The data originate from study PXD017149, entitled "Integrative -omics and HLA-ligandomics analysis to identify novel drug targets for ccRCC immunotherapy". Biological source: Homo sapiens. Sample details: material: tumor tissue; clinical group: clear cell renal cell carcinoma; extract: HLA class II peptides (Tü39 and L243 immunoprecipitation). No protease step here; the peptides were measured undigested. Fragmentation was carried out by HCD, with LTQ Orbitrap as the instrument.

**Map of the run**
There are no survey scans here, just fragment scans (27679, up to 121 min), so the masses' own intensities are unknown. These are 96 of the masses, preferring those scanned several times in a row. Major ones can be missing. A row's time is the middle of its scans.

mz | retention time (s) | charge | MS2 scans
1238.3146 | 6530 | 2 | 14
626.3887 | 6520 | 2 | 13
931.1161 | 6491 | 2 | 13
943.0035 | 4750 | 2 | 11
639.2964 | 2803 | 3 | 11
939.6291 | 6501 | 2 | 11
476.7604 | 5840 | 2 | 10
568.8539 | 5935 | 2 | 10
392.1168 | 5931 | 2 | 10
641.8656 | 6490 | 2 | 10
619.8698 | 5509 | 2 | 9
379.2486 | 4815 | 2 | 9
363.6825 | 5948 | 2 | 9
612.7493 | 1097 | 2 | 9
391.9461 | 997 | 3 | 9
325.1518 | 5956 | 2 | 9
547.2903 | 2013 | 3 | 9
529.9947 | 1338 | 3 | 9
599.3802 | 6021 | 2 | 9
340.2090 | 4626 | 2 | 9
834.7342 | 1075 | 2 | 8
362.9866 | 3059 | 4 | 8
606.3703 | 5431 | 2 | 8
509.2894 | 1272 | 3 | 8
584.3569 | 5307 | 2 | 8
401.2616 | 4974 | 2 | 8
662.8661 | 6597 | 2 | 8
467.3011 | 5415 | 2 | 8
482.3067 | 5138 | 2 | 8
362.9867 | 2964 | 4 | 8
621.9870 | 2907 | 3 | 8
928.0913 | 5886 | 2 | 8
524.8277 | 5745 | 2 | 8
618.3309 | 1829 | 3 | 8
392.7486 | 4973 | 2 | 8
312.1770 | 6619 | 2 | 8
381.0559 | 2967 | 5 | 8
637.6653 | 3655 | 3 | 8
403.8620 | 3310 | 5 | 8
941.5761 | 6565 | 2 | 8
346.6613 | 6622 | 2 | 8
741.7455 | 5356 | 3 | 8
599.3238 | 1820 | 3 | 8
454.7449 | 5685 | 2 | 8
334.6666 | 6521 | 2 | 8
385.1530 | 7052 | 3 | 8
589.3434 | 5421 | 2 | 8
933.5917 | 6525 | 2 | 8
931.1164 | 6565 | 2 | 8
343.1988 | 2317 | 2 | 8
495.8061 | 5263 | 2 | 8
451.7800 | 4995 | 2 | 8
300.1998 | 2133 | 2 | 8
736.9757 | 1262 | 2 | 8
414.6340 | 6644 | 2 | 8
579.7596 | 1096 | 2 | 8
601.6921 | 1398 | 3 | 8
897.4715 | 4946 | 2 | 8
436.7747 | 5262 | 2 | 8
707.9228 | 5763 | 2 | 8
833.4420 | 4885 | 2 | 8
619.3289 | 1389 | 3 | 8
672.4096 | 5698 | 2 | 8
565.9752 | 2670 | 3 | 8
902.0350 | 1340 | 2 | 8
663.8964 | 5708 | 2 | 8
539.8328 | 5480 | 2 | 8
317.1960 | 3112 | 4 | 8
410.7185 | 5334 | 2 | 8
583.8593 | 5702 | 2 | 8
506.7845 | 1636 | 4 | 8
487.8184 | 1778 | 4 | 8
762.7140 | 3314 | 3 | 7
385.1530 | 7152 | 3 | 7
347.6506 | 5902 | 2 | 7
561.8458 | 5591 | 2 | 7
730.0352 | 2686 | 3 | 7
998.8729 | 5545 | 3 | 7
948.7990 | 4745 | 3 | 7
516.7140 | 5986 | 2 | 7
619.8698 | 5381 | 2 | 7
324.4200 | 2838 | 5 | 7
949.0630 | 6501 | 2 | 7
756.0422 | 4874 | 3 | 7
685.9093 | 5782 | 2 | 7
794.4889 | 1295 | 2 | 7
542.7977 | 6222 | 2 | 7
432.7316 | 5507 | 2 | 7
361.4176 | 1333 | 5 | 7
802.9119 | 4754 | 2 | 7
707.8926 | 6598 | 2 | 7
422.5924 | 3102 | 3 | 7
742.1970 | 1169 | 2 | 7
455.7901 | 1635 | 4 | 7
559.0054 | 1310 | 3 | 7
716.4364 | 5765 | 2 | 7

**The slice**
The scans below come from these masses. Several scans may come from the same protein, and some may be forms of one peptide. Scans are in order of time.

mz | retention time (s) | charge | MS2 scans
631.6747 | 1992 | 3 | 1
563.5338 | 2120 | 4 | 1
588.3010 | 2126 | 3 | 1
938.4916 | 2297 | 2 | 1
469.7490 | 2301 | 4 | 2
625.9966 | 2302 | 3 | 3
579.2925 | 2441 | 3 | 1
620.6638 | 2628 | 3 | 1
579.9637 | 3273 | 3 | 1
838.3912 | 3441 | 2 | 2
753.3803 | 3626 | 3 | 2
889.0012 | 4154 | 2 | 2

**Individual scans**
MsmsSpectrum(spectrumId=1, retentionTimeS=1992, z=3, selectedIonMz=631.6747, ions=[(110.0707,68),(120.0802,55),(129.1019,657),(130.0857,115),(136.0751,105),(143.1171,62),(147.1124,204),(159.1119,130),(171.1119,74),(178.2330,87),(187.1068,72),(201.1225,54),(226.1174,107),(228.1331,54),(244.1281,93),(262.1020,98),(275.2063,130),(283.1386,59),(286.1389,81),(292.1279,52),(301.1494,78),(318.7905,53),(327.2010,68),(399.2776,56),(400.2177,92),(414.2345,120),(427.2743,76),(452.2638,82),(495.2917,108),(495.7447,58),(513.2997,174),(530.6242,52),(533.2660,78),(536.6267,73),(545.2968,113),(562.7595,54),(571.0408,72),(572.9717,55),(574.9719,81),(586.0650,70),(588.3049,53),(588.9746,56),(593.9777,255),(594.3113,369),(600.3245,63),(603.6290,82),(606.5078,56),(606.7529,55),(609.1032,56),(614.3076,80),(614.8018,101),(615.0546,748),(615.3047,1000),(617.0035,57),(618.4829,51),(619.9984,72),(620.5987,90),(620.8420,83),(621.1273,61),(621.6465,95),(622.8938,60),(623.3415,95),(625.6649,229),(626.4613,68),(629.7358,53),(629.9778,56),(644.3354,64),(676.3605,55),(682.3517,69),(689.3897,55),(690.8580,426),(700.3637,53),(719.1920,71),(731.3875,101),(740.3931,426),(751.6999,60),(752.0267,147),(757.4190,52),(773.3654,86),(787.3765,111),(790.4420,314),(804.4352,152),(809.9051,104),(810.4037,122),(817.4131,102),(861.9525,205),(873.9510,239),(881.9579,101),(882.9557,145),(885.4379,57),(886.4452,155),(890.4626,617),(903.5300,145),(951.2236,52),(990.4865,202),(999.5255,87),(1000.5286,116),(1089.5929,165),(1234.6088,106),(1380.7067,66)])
Best hit: IGDKVYQGEITEREKK
Posterior probability: 0.99
Assigned peaks:
129.1019 y1-H2O
130.0857 y1-NH3
136.0751 imm(Y)
143.1171 a2
147.1124 y1
171.1119 b2
244.1281 int DK
275.2063 y2
286.1389 b3
292.1279 int YQ
301.1494 int GDK
400.2177 int GDKV
414.2345 b4
452.2638 y7²⁺
495.2917 b5-H2O
495.7447 b9²⁺
513.2997 b5
536.6267 y13³⁺
545.2968 y9²⁺
574.9719 y14³⁺
593.9777 y15³⁺
594.3113 y15³⁺ M+1
600.3245 y10-H2O²⁺
625.6649 p-H2O³⁺
676.3605 b6
682.3517 y11-NH3²⁺
689.3897 y5
690.8580 y11²⁺
731.3875 y12-H2O²⁺
740.3931 y12²⁺
790.4420 y6
809.9051 b14²⁺
810.4037 b14²⁺ M+1
861.9525 y14²⁺
873.9510 b15²⁺
881.9579 y15-NH3²⁺
890.4626 y15²⁺
903.5300 y7
990.4865 b9
1089.5929 y9
1380.7067 y11

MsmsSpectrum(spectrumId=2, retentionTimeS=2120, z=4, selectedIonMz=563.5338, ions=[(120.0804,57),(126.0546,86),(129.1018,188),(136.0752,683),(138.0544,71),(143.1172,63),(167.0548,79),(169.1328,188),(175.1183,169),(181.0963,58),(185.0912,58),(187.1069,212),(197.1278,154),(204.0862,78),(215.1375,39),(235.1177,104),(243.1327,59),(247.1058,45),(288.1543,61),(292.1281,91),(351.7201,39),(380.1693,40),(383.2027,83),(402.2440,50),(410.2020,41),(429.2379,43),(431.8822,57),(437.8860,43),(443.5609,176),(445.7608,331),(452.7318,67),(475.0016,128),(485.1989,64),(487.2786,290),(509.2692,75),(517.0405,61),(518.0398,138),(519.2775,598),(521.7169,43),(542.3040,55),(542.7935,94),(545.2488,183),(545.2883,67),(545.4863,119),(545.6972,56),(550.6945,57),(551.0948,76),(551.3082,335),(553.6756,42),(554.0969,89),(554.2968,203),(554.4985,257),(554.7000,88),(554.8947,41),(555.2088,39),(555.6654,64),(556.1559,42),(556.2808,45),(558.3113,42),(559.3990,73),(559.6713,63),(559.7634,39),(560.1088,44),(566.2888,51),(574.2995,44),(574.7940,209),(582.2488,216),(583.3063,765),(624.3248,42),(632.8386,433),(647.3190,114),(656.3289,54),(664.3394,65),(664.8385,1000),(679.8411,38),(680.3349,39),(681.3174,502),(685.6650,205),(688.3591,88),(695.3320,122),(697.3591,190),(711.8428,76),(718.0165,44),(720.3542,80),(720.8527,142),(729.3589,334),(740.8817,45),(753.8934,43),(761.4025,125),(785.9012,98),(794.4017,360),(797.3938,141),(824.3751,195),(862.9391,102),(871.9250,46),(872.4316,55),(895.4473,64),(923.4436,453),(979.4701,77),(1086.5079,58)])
Best hit: VPPSQGDLEYQM(+15.99)STTARAKR
Posterior probability: 0.99
Assigned peaks:
136.0752 imm(Y)
169.1328 a2
175.1183 y1
185.0912 int PS
197.1278 b2
215.1375 int LE-CO
243.1327 int LE
292.1281 int YQ
351.7201 y6²⁺
402.2440 y7²⁺
410.2020 int PPSQ
443.5609 y11³⁺
445.7608 y8²⁺
485.1989 int PSQGD
487.2786 y9-CH4SO²⁺
509.2692 b5
519.2775 y9²⁺
551.3082 y10-CH4SO²⁺
566.2888 b6
574.2995 y10-H2O²⁺
574.7940 y10-NH3²⁺
582.2488 int PPSQGD
583.3063 y10²⁺
632.8386 y11-CH4SO²⁺
656.3289 y11-NH3²⁺
664.8385 y11²⁺
681.3174 b7
685.6650 y18³⁺
697.3591 y12-CH4SO²⁺
718.0165 y19³⁺
720.3542 y12-H2O²⁺
720.8527 y12-NH3²⁺
729.3589 y12²⁺
785.9012 y13²⁺
794.4017 b8
871.9250 y15²⁺
872.4316 y15²⁺ M+1
895.4473 a9
923.4436 b9
979.4701 y17²⁺
1086.5079 b10

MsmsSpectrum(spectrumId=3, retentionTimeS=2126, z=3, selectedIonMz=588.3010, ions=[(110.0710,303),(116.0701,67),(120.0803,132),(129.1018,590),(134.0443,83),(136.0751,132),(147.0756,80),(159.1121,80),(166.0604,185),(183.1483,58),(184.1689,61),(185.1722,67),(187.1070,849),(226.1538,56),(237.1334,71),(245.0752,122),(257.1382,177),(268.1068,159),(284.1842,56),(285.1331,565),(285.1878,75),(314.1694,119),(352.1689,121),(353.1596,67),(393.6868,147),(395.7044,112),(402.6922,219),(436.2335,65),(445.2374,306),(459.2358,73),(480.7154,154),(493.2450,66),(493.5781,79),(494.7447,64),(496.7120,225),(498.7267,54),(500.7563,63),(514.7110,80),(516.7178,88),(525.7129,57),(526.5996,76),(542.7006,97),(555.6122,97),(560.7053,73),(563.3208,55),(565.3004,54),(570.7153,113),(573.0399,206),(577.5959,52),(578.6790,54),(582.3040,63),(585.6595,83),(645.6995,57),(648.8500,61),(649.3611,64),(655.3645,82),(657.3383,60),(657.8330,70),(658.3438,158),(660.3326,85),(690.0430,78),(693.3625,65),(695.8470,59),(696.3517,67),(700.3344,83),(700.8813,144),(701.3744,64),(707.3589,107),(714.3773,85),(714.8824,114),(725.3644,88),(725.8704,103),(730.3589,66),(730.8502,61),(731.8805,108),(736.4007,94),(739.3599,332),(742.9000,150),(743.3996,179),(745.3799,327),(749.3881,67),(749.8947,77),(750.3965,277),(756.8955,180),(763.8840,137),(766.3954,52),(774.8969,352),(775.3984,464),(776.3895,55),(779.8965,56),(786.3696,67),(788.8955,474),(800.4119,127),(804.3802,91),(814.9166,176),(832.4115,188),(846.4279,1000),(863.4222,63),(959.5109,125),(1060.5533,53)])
Best hit: VHRYM(+15.99)TITSERSVPA
Posterior probability: 0.99
Assigned peaks:
110.0710 imm(H)
136.0751 imm(Y)
187.1070 y2
237.1334 b2
352.1689 b5²⁺
393.6868 b6-H2O²⁺
402.6922 b6²⁺
459.2358 b7²⁺
500.7563 b8-H2O²⁺
658.3438 y6
695.8470 b11²⁺
696.3517 b11²⁺ M+1
730.3589 b12-H2O²⁺
730.8502 b12-NH3²⁺
731.8805 y13-CH4SO²⁺
739.3599 b12²⁺
745.3799 y7
763.8840 y13²⁺
779.8965 b13-H2O²⁺
786.3696 b6-H2O
788.8955 b13²⁺
800.4119 y14-CH4SO²⁺
804.3802 b6
832.4115 y14²⁺
846.4279 y8
959.5109 y9
1060.5533 y10

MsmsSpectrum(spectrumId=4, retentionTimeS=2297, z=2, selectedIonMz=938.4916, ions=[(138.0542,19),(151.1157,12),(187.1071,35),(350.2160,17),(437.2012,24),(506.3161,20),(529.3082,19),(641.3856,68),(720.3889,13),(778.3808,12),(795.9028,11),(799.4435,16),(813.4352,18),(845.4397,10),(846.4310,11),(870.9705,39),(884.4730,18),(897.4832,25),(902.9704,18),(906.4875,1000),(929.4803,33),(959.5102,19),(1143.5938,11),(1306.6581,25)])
Against scan 3, the neutral mass is about 113.09 Da heavier. Recurring here: scan 3's y2, y8 and y9. Moved by the same mass, divided by the ion's charge: that scan's b2 to 350.2160 (b3 here), b12²⁺ to 795.9028 (b13²⁺ here), b13²⁺ to 845.4397 (b14²⁺ here).
Best hit: IVHRYM(+15.99)TITSERSVPA
Posterior probability: 0.90
Assigned peaks:
187.1071 y2
350.2160 b3
506.3161 b4
529.3082 y5
795.9028 b13²⁺
845.4397 b14²⁺
846.4310 y8
906.4875 p-CH4SO²⁺
929.4803 p-H2O²⁺
959.5102 y9
1143.5938 y11-CH4SO
1306.6581 y12-CH4SO

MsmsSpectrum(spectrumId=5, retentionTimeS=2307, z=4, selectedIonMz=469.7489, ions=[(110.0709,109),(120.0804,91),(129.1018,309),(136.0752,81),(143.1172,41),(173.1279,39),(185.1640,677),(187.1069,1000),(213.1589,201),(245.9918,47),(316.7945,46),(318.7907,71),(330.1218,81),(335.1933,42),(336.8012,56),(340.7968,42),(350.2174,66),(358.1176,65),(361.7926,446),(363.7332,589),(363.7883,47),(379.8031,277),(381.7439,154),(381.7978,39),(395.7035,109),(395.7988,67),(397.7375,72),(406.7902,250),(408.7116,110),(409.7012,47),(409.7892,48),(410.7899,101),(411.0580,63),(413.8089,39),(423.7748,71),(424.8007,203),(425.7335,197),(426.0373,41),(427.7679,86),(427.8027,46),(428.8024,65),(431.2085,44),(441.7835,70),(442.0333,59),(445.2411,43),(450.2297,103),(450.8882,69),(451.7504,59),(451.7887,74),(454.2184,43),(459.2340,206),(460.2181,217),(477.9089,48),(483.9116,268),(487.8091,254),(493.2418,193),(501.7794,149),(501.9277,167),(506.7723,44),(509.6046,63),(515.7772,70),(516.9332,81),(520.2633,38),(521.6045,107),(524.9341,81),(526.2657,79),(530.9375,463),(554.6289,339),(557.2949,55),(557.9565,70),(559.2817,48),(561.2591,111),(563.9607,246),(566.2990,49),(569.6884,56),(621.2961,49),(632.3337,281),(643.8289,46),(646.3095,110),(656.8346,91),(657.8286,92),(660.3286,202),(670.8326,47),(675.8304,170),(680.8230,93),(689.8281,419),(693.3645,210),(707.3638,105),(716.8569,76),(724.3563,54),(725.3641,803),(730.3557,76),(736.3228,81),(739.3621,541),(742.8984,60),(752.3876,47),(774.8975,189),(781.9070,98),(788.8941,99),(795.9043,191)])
The same neutral mass as scan 4, at another charge and at about the same time. The peaks in common include scan 4's b3, b13²⁺ and y2.
Best hit: IVHRYM(+15.99)TITSERSVPA
Posterior probability: 0.99
Assigned peaks:
110.0709 imm(H)
136.0752 imm(Y)
185.1640 a2
187.1069 y2
213.1589 b2
335.1933 b5²⁺
350.2174 b3
408.7116 b6²⁺
431.2085 int ITSE
450.2297 b7-H2O²⁺
459.2340 b7²⁺
501.9277 b12³⁺
506.7723 b8-H2O²⁺
515.7772 b8²⁺
530.9375 b13³⁺
557.2949 b9-H2O²⁺
563.9607 b14³⁺
566.2990 b9²⁺
752.3876 b12²⁺
795.9043 b13²⁺

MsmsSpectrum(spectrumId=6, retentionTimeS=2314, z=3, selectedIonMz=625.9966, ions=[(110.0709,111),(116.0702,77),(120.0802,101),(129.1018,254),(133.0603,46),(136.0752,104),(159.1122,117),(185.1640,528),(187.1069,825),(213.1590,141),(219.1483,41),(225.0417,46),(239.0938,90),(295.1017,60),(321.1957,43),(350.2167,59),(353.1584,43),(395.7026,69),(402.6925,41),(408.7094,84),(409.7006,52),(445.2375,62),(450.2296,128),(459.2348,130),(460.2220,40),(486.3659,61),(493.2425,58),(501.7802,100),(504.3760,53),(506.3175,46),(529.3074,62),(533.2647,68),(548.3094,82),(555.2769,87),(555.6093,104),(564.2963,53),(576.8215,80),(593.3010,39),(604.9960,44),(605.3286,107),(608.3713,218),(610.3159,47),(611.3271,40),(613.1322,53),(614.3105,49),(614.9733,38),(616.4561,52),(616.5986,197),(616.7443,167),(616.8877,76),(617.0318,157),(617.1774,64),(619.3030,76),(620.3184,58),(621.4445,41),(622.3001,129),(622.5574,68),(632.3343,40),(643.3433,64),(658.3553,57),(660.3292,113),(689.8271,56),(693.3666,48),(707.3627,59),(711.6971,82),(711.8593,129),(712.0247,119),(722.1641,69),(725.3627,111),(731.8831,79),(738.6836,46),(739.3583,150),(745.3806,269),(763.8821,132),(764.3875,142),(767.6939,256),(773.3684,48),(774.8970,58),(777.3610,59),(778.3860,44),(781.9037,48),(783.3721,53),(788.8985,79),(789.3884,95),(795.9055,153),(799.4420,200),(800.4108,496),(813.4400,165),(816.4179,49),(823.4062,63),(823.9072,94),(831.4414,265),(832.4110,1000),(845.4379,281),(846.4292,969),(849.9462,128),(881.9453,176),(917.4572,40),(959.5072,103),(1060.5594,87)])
Same neutral mass as scan 4, at another charge and at about the same time. The peaks in common include scan 4's b3, b4, b13²⁺, b14²⁺, y2, y5, y8 and y9.
Best hit: IVHRYM(+15.99)TITSERSVPA
Posterior probability: 0.99
Assigned peaks:
110.0709 imm(H)
136.0752 imm(Y)
185.1640 a2
187.1069 y2
213.1590 b2
350.2167 b3
408.7094 b6²⁺
450.2296 b7-H2O²⁺
459.2348 b7²⁺
506.3175 b4
529.3074 y5
555.2769 y14³⁺
555.6093 y14³⁺ M+1
620.3184 p-NH3³⁺
658.3553 y6
731.8831 y13-CH4SO²⁺
745.3806 y7
763.8821 y13²⁺
764.3875 y13²⁺ M+1
795.9055 b13²⁺
800.4108 y14-CH4SO²⁺
816.4179 b6
823.4062 y14-H2O²⁺
823.9072 y14-H2O²⁺ M+1
832.4110 y14²⁺
845.4379 b14²⁺
846.4292 y8
849.9462 y15-CH4SO²⁺
881.9453 y15²⁺
917.4572 b7
959.5072 y9
1060.5594 y10

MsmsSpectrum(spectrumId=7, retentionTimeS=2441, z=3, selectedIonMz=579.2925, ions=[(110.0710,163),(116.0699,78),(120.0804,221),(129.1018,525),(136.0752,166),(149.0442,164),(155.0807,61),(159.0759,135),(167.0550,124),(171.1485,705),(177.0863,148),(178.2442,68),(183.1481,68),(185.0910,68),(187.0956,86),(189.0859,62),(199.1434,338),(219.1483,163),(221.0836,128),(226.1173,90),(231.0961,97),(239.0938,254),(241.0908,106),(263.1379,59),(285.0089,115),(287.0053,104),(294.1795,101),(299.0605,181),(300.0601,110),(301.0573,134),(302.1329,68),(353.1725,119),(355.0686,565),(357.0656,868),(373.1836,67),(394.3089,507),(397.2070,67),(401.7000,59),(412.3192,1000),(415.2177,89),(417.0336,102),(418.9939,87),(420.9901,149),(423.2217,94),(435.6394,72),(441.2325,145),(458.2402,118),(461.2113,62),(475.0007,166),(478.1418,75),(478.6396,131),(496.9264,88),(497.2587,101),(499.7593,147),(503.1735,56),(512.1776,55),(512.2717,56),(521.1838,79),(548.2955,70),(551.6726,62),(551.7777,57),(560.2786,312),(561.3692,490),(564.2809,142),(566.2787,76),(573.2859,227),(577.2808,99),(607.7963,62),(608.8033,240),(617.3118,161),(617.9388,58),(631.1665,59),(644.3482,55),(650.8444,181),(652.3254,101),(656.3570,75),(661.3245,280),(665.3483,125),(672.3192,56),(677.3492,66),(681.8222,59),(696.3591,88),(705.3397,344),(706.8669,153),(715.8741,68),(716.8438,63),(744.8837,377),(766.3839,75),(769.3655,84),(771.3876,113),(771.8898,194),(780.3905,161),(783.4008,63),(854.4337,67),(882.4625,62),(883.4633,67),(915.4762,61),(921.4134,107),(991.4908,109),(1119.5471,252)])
Best hit: VVTDPRADHQPLTEAS
Posterior probability: 0.98
Assigned peaks:
110.0710 imm(H)
159.0759 y2-H2O
171.1485 a2
177.0863 y2
199.1434 b2
302.1329 int TEA
397.2070 b4-H2O
415.2177 b4
441.2325 int PLTE
512.2717 b5
560.2786 b10²⁺
573.2859 p-H2O³⁺
577.2808 int PRADH
608.8033 b11²⁺
617.3118 y6
652.3254 y12-H2O²⁺
661.3245 y12²⁺
665.3483 b12²⁺
705.3397 int PRADHQ
706.8669 b13-H2O²⁺
715.8741 b13²⁺
769.3655 y14²⁺
771.3876 b14-H2O²⁺
771.8898 b14-H2O²⁺ M+1
780.3905 b14²⁺
854.4337 b8
991.4908 b9
1119.5471 b10

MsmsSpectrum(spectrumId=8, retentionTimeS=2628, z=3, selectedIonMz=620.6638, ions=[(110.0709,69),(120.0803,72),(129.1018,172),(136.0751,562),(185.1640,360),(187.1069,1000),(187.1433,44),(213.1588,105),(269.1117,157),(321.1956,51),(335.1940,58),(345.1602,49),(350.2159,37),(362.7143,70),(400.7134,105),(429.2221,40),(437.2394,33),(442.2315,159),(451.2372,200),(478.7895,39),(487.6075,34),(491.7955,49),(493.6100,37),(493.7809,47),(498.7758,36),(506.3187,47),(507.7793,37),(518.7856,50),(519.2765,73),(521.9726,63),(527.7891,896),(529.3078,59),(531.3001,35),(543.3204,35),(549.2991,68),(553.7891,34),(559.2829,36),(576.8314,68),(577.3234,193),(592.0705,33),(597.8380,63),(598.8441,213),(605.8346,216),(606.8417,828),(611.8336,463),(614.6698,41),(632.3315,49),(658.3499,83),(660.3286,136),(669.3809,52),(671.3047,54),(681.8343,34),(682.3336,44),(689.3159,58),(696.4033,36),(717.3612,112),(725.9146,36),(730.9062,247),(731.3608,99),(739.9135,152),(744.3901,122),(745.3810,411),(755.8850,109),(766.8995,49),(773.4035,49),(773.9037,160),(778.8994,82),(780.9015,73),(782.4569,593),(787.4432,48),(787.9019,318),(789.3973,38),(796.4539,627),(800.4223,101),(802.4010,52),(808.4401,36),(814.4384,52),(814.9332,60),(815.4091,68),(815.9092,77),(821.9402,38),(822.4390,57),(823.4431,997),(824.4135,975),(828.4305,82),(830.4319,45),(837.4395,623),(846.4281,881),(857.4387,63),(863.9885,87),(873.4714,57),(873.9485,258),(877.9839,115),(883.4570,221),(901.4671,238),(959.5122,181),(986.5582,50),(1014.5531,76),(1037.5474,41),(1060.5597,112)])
Against scan 5, this peptide measures about 16.00 Da lighter. Recurring here: that scan's b2, b3, b5²⁺ and y2. Shifted by that mass, divided by the ion's charge: that scan's b6²⁺ to 400.7134, b7²⁺ to 451.2372, b8²⁺ to 507.7793, b12²⁺ to 744.3901, b13²⁺ to 787.9019.
Best hit: IVHRYMTITSERSVPA
Posterior probability: 0.99
Assigned peaks:
110.0709 imm(H)
136.0751 imm(Y)
185.1640 a2
187.1069 y2
213.1588 b2
335.1940 b5²⁺
350.2159 b3
400.7134 b6²⁺
442.2315 b7-H2O²⁺
451.2372 b7²⁺
498.7758 b8-H2O²⁺
506.3187 b4
507.7793 b8²⁺
529.3078 y5
549.2991 b9-H2O²⁺
658.3499 y6
669.3809 b5
744.3901 b12²⁺
745.3810 y7
755.8850 y13²⁺
778.8994 b13-H2O²⁺
787.9019 b13²⁺
800.4223 b6
815.4091 y14-H2O²⁺
815.9092 y14-H2O²⁺ M+1
824.4135 y14²⁺
837.4395 b14²⁺
846.4281 y8
873.4714 a7
873.9485 y15²⁺
883.4570 b7-H2O
901.4671 b7
959.5122 y9
986.5582 a8
1014.5531 b8
1060.5597 y10

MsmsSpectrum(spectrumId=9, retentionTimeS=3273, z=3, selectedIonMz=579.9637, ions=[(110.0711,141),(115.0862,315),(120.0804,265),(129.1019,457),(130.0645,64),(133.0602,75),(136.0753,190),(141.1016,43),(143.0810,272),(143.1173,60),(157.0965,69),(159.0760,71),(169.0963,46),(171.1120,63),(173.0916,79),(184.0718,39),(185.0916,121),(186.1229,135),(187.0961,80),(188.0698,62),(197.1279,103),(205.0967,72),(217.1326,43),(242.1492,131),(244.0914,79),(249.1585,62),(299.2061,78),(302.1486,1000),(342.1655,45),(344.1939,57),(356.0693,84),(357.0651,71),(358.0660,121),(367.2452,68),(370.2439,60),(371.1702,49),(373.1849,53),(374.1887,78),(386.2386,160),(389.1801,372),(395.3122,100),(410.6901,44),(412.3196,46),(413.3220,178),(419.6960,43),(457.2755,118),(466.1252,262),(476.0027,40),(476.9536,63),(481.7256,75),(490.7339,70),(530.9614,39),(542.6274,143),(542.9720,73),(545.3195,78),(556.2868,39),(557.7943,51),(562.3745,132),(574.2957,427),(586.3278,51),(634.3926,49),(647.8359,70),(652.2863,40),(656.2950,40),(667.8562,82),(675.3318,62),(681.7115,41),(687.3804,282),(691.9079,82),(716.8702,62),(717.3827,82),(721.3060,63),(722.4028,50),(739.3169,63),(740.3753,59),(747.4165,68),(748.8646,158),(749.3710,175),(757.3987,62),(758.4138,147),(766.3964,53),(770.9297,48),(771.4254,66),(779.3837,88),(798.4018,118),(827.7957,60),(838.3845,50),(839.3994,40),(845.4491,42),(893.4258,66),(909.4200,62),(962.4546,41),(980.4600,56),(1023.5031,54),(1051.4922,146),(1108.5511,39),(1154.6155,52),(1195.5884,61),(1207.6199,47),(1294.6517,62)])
Best hit: AAVFRSM(+15.99)NSALGKSPW
Posterior probability: 0.99
Assigned peaks:
115.0862 a2
120.0804 imm(F)
143.0810 b2
143.1173 int AV-CO
157.0965 int SP-CO
159.0760 int SA
171.1120 int AV
185.0916 int SP
186.1229 int GK
205.0967 y1
242.1492 b3
299.2061 int LGK
302.1486 y2
344.1939 y6²⁺
370.2439 int ALGK
371.1702 y3-H2O
386.2386 int LGKS
389.1801 y3
481.7256 b9-H2O²⁺
490.7339 b9²⁺
545.3195 b5
556.2868 y5-H2O
574.2957 y5
675.3318 y12²⁺
687.3804 y6
716.8702 y13-CH4SO²⁺
748.8646 y13²⁺
749.3710 y13²⁺ M+1
758.4138 y7
766.3964 y14-CH4SO²⁺
779.3837 b7
798.4018 y14²⁺
845.4491 y8
893.4258 b8
962.4546 b9-H2O
980.4600 b9
1023.5031 a10
1051.4922 b10

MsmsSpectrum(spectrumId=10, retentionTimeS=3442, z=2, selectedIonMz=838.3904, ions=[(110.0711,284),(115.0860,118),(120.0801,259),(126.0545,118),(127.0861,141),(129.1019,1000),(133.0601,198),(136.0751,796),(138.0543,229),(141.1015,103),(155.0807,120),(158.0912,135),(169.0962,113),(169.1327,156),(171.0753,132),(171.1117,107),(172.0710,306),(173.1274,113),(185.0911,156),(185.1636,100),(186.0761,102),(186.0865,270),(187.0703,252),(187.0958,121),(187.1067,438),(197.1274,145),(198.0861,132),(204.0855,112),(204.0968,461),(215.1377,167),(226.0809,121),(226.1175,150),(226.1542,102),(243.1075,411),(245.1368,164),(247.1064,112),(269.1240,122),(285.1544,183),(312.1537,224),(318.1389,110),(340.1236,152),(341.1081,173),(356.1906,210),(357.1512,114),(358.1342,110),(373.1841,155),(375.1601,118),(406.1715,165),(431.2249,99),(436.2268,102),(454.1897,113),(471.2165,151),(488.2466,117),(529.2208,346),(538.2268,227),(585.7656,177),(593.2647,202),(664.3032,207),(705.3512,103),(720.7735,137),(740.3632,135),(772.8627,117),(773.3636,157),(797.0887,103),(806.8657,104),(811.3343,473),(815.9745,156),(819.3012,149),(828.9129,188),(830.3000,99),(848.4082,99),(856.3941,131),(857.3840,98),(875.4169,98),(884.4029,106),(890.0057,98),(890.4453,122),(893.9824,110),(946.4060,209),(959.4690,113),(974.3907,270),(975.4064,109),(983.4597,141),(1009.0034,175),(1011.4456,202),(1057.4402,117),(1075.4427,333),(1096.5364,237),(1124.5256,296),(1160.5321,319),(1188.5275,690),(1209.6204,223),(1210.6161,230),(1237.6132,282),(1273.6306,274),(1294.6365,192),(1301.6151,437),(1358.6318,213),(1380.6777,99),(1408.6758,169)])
Best hit: SRGYEAM(+15.99)YTLLGNAN
Posterior probability: 0.99
Assigned peaks:
133.0601 y1
136.0751 imm(Y)
186.0865 y2-H2O
187.0703 y2-NH3
204.0968 y2
243.1075 int GNA
285.1544 int LGN
318.1389 y3
356.1906 int LGNA
357.1512 y4-H2O
358.1342 y4-NH3
375.1601 y4
406.1715 b7²⁺
471.2165 y5-NH3
488.2466 y5
529.2208 b9-H2O²⁺
538.2268 b9²⁺
585.7656 b10-H2O²⁺
593.2647 b5
664.3032 b6
811.3343 b7
848.4082 y8-NH3
946.4060 a8
974.3907 b8
1011.4456 b9-CH4SO
1057.4402 b9-H2O
1075.4427 b9
1124.5256 b10-CH4SO
1160.5321 a10
1188.5275 b10
1237.6132 b11-CH4SO
1294.6365 b12-CH4SO
1301.6151 b11
1358.6318 b12
1408.6758 b13-CH4SO

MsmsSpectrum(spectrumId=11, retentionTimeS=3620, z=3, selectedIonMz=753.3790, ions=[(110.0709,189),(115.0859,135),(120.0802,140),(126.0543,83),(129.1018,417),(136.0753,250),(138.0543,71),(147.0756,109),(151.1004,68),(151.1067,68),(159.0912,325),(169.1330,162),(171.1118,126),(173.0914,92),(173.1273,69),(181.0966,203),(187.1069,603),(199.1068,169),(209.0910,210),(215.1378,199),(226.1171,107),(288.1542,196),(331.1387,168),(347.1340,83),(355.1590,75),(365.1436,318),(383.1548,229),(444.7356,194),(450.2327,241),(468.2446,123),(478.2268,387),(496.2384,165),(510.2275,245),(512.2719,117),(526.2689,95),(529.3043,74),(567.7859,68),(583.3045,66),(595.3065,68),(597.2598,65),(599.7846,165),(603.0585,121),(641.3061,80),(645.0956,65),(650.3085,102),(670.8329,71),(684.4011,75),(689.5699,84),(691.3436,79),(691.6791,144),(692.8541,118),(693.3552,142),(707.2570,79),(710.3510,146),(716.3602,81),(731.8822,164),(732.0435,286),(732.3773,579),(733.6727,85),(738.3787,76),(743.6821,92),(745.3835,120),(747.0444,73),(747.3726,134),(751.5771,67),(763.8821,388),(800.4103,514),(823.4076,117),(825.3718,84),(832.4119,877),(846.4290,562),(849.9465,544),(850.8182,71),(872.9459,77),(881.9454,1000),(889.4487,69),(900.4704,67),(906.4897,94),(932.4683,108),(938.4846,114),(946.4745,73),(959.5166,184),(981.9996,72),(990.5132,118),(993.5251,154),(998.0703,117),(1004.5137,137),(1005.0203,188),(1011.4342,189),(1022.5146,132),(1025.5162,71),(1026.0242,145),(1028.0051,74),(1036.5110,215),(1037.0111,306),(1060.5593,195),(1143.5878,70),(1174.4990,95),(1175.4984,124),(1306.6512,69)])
Against scan 4, this peptide measures about 382.15 Da heavier. Shared peaks include scan 4's y2, y5, y8 and y9. Moved by the same mass, divided by the ion's charge: that scan's b14²⁺ to 1036.5110 (b18²⁺ here).
Best hit: (-17.03)-QPSSIVHRYM(+15.99)TITSERSVPA
Posterior probability: 0.99
Assigned peaks:
110.0709 imm(H)
136.0753 imm(Y)
181.0966 a2
187.1069 y2
209.0910 b2
215.1378 int TI
288.1542 int SSI
355.1590 a4
365.1436 b4-H2O
383.1548 b4
444.7356 b8²⁺
468.2446 a5
478.2268 b5-H2O
496.2384 b5
526.2689 b9²⁺
529.3043 y5
595.3065 b6
599.7846 b10²⁺
641.3061 b11-H2O²⁺
650.3085 b11²⁺
731.8822 y13-CH4SO²⁺
732.0435 p-CH4SO³⁺
732.3773 p-CH4SO³⁺ M+1
745.3835 y7
747.3726 p-H2O³⁺
763.8821 y13²⁺
800.4103 y14-CH4SO²⁺
823.4076 y14-H2O²⁺
832.4119 y14²⁺
846.4290 y8
849.9465 y15-CH4SO²⁺
872.9459 y15-H2O²⁺
881.9454 y15²⁺
906.4897 y16-CH4SO²⁺
938.4846 y16²⁺
959.5166 y9
981.9996 y17²⁺
993.5251 y18-CH4SO²⁺
1025.5162 y18²⁺
1026.0242 y18²⁺ M+1
1028.0051 b18-NH3²⁺
1036.5110 b18²⁺
1037.0111 b18²⁺ M+1
1060.5593 y10
1306.6512 y12-CH4SO

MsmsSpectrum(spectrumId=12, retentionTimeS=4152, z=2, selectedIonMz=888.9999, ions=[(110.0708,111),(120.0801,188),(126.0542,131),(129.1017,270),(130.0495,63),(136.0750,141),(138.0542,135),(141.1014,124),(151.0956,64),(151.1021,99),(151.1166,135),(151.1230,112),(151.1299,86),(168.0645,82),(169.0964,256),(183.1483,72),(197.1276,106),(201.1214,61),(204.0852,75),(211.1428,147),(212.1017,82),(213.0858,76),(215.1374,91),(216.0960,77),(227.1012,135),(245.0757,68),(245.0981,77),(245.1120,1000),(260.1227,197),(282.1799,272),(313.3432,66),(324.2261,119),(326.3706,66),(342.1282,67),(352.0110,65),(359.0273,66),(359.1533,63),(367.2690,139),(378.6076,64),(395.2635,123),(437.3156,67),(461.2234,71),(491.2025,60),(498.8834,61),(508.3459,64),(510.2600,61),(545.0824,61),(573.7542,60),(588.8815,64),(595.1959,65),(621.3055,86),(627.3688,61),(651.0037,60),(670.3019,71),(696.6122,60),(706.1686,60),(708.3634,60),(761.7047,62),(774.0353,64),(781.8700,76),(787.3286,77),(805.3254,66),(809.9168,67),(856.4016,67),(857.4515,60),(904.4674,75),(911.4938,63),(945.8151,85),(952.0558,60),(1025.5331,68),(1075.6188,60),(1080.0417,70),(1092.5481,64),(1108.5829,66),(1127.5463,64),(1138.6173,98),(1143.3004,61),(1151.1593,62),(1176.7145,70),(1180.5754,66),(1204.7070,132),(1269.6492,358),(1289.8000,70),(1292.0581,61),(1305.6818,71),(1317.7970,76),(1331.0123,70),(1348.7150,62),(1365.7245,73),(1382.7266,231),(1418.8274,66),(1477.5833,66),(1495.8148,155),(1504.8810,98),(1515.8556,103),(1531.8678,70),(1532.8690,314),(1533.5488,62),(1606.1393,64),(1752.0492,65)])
Best hit: APIIININRAQLTNPE
Posterior probability: 0.99
Assigned peaks:
130.0495 y1-H2O
141.1014 a2
169.0964 b2
227.1012 y2-H2O
245.1120 y2
282.1799 b3
324.2261 int PII
342.1282 y3-NH3
359.1533 y3
367.2690 a4
395.2635 b4
508.3459 b5
1176.7145 a11
1204.7070 b11
1269.6492 y11
1289.8000 a12
1317.7970 b12
1382.7266 y12
1418.8274 b13
1495.8148 y13
1504.8810 a14
1515.8556 b14-NH3
1532.8690 b14

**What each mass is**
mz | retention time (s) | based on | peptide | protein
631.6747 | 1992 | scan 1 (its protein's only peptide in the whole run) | IGDKVYQGEITEREKK | ITIH5 (rests on one peptide)
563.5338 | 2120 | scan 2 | VPPSQGDLEYQM(+15.99)STTARAKR | JUP
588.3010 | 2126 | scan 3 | VHRYM(+15.99)TITSERSVPA | EFEMP2
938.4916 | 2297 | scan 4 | IVHRYM(+15.99)TITSERSVPA | EFEMP2
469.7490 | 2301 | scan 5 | IVHRYM(+15.99)TITSERSVPA | EFEMP2
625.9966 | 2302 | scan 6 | IVHRYM(+15.99)TITSERSVPA | EFEMP2
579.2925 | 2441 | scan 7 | VVTDPRADHQPLTEAS | RPSA2 (or a close relative)
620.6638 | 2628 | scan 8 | IVHRYMTITSERSVPA | EFEMP2
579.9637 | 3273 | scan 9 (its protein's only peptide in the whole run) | AAVFRSM(+15.99)NSALGKSPW | AIMP2 (rests on one peptide)
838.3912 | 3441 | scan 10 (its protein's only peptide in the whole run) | SRGYEAM(+15.99)YTLLGNAN | MRC1 (rests on one peptide)
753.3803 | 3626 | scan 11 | (-17.03)-QPSSIVHRYM(+15.99)TITSERSVPA | EFEMP2
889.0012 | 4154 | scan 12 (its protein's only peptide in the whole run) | APIIININRAQLTNPE | PLXNA1 (rests on one peptide)

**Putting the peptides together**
- Scans 3, 4, 5, 6, 8 and 11: 3 peptides of EGF-containing fibulin-like extracellular matrix protein 2 (EFEMP2, O95967). These scans cover residues 339-358 of its 443 residues.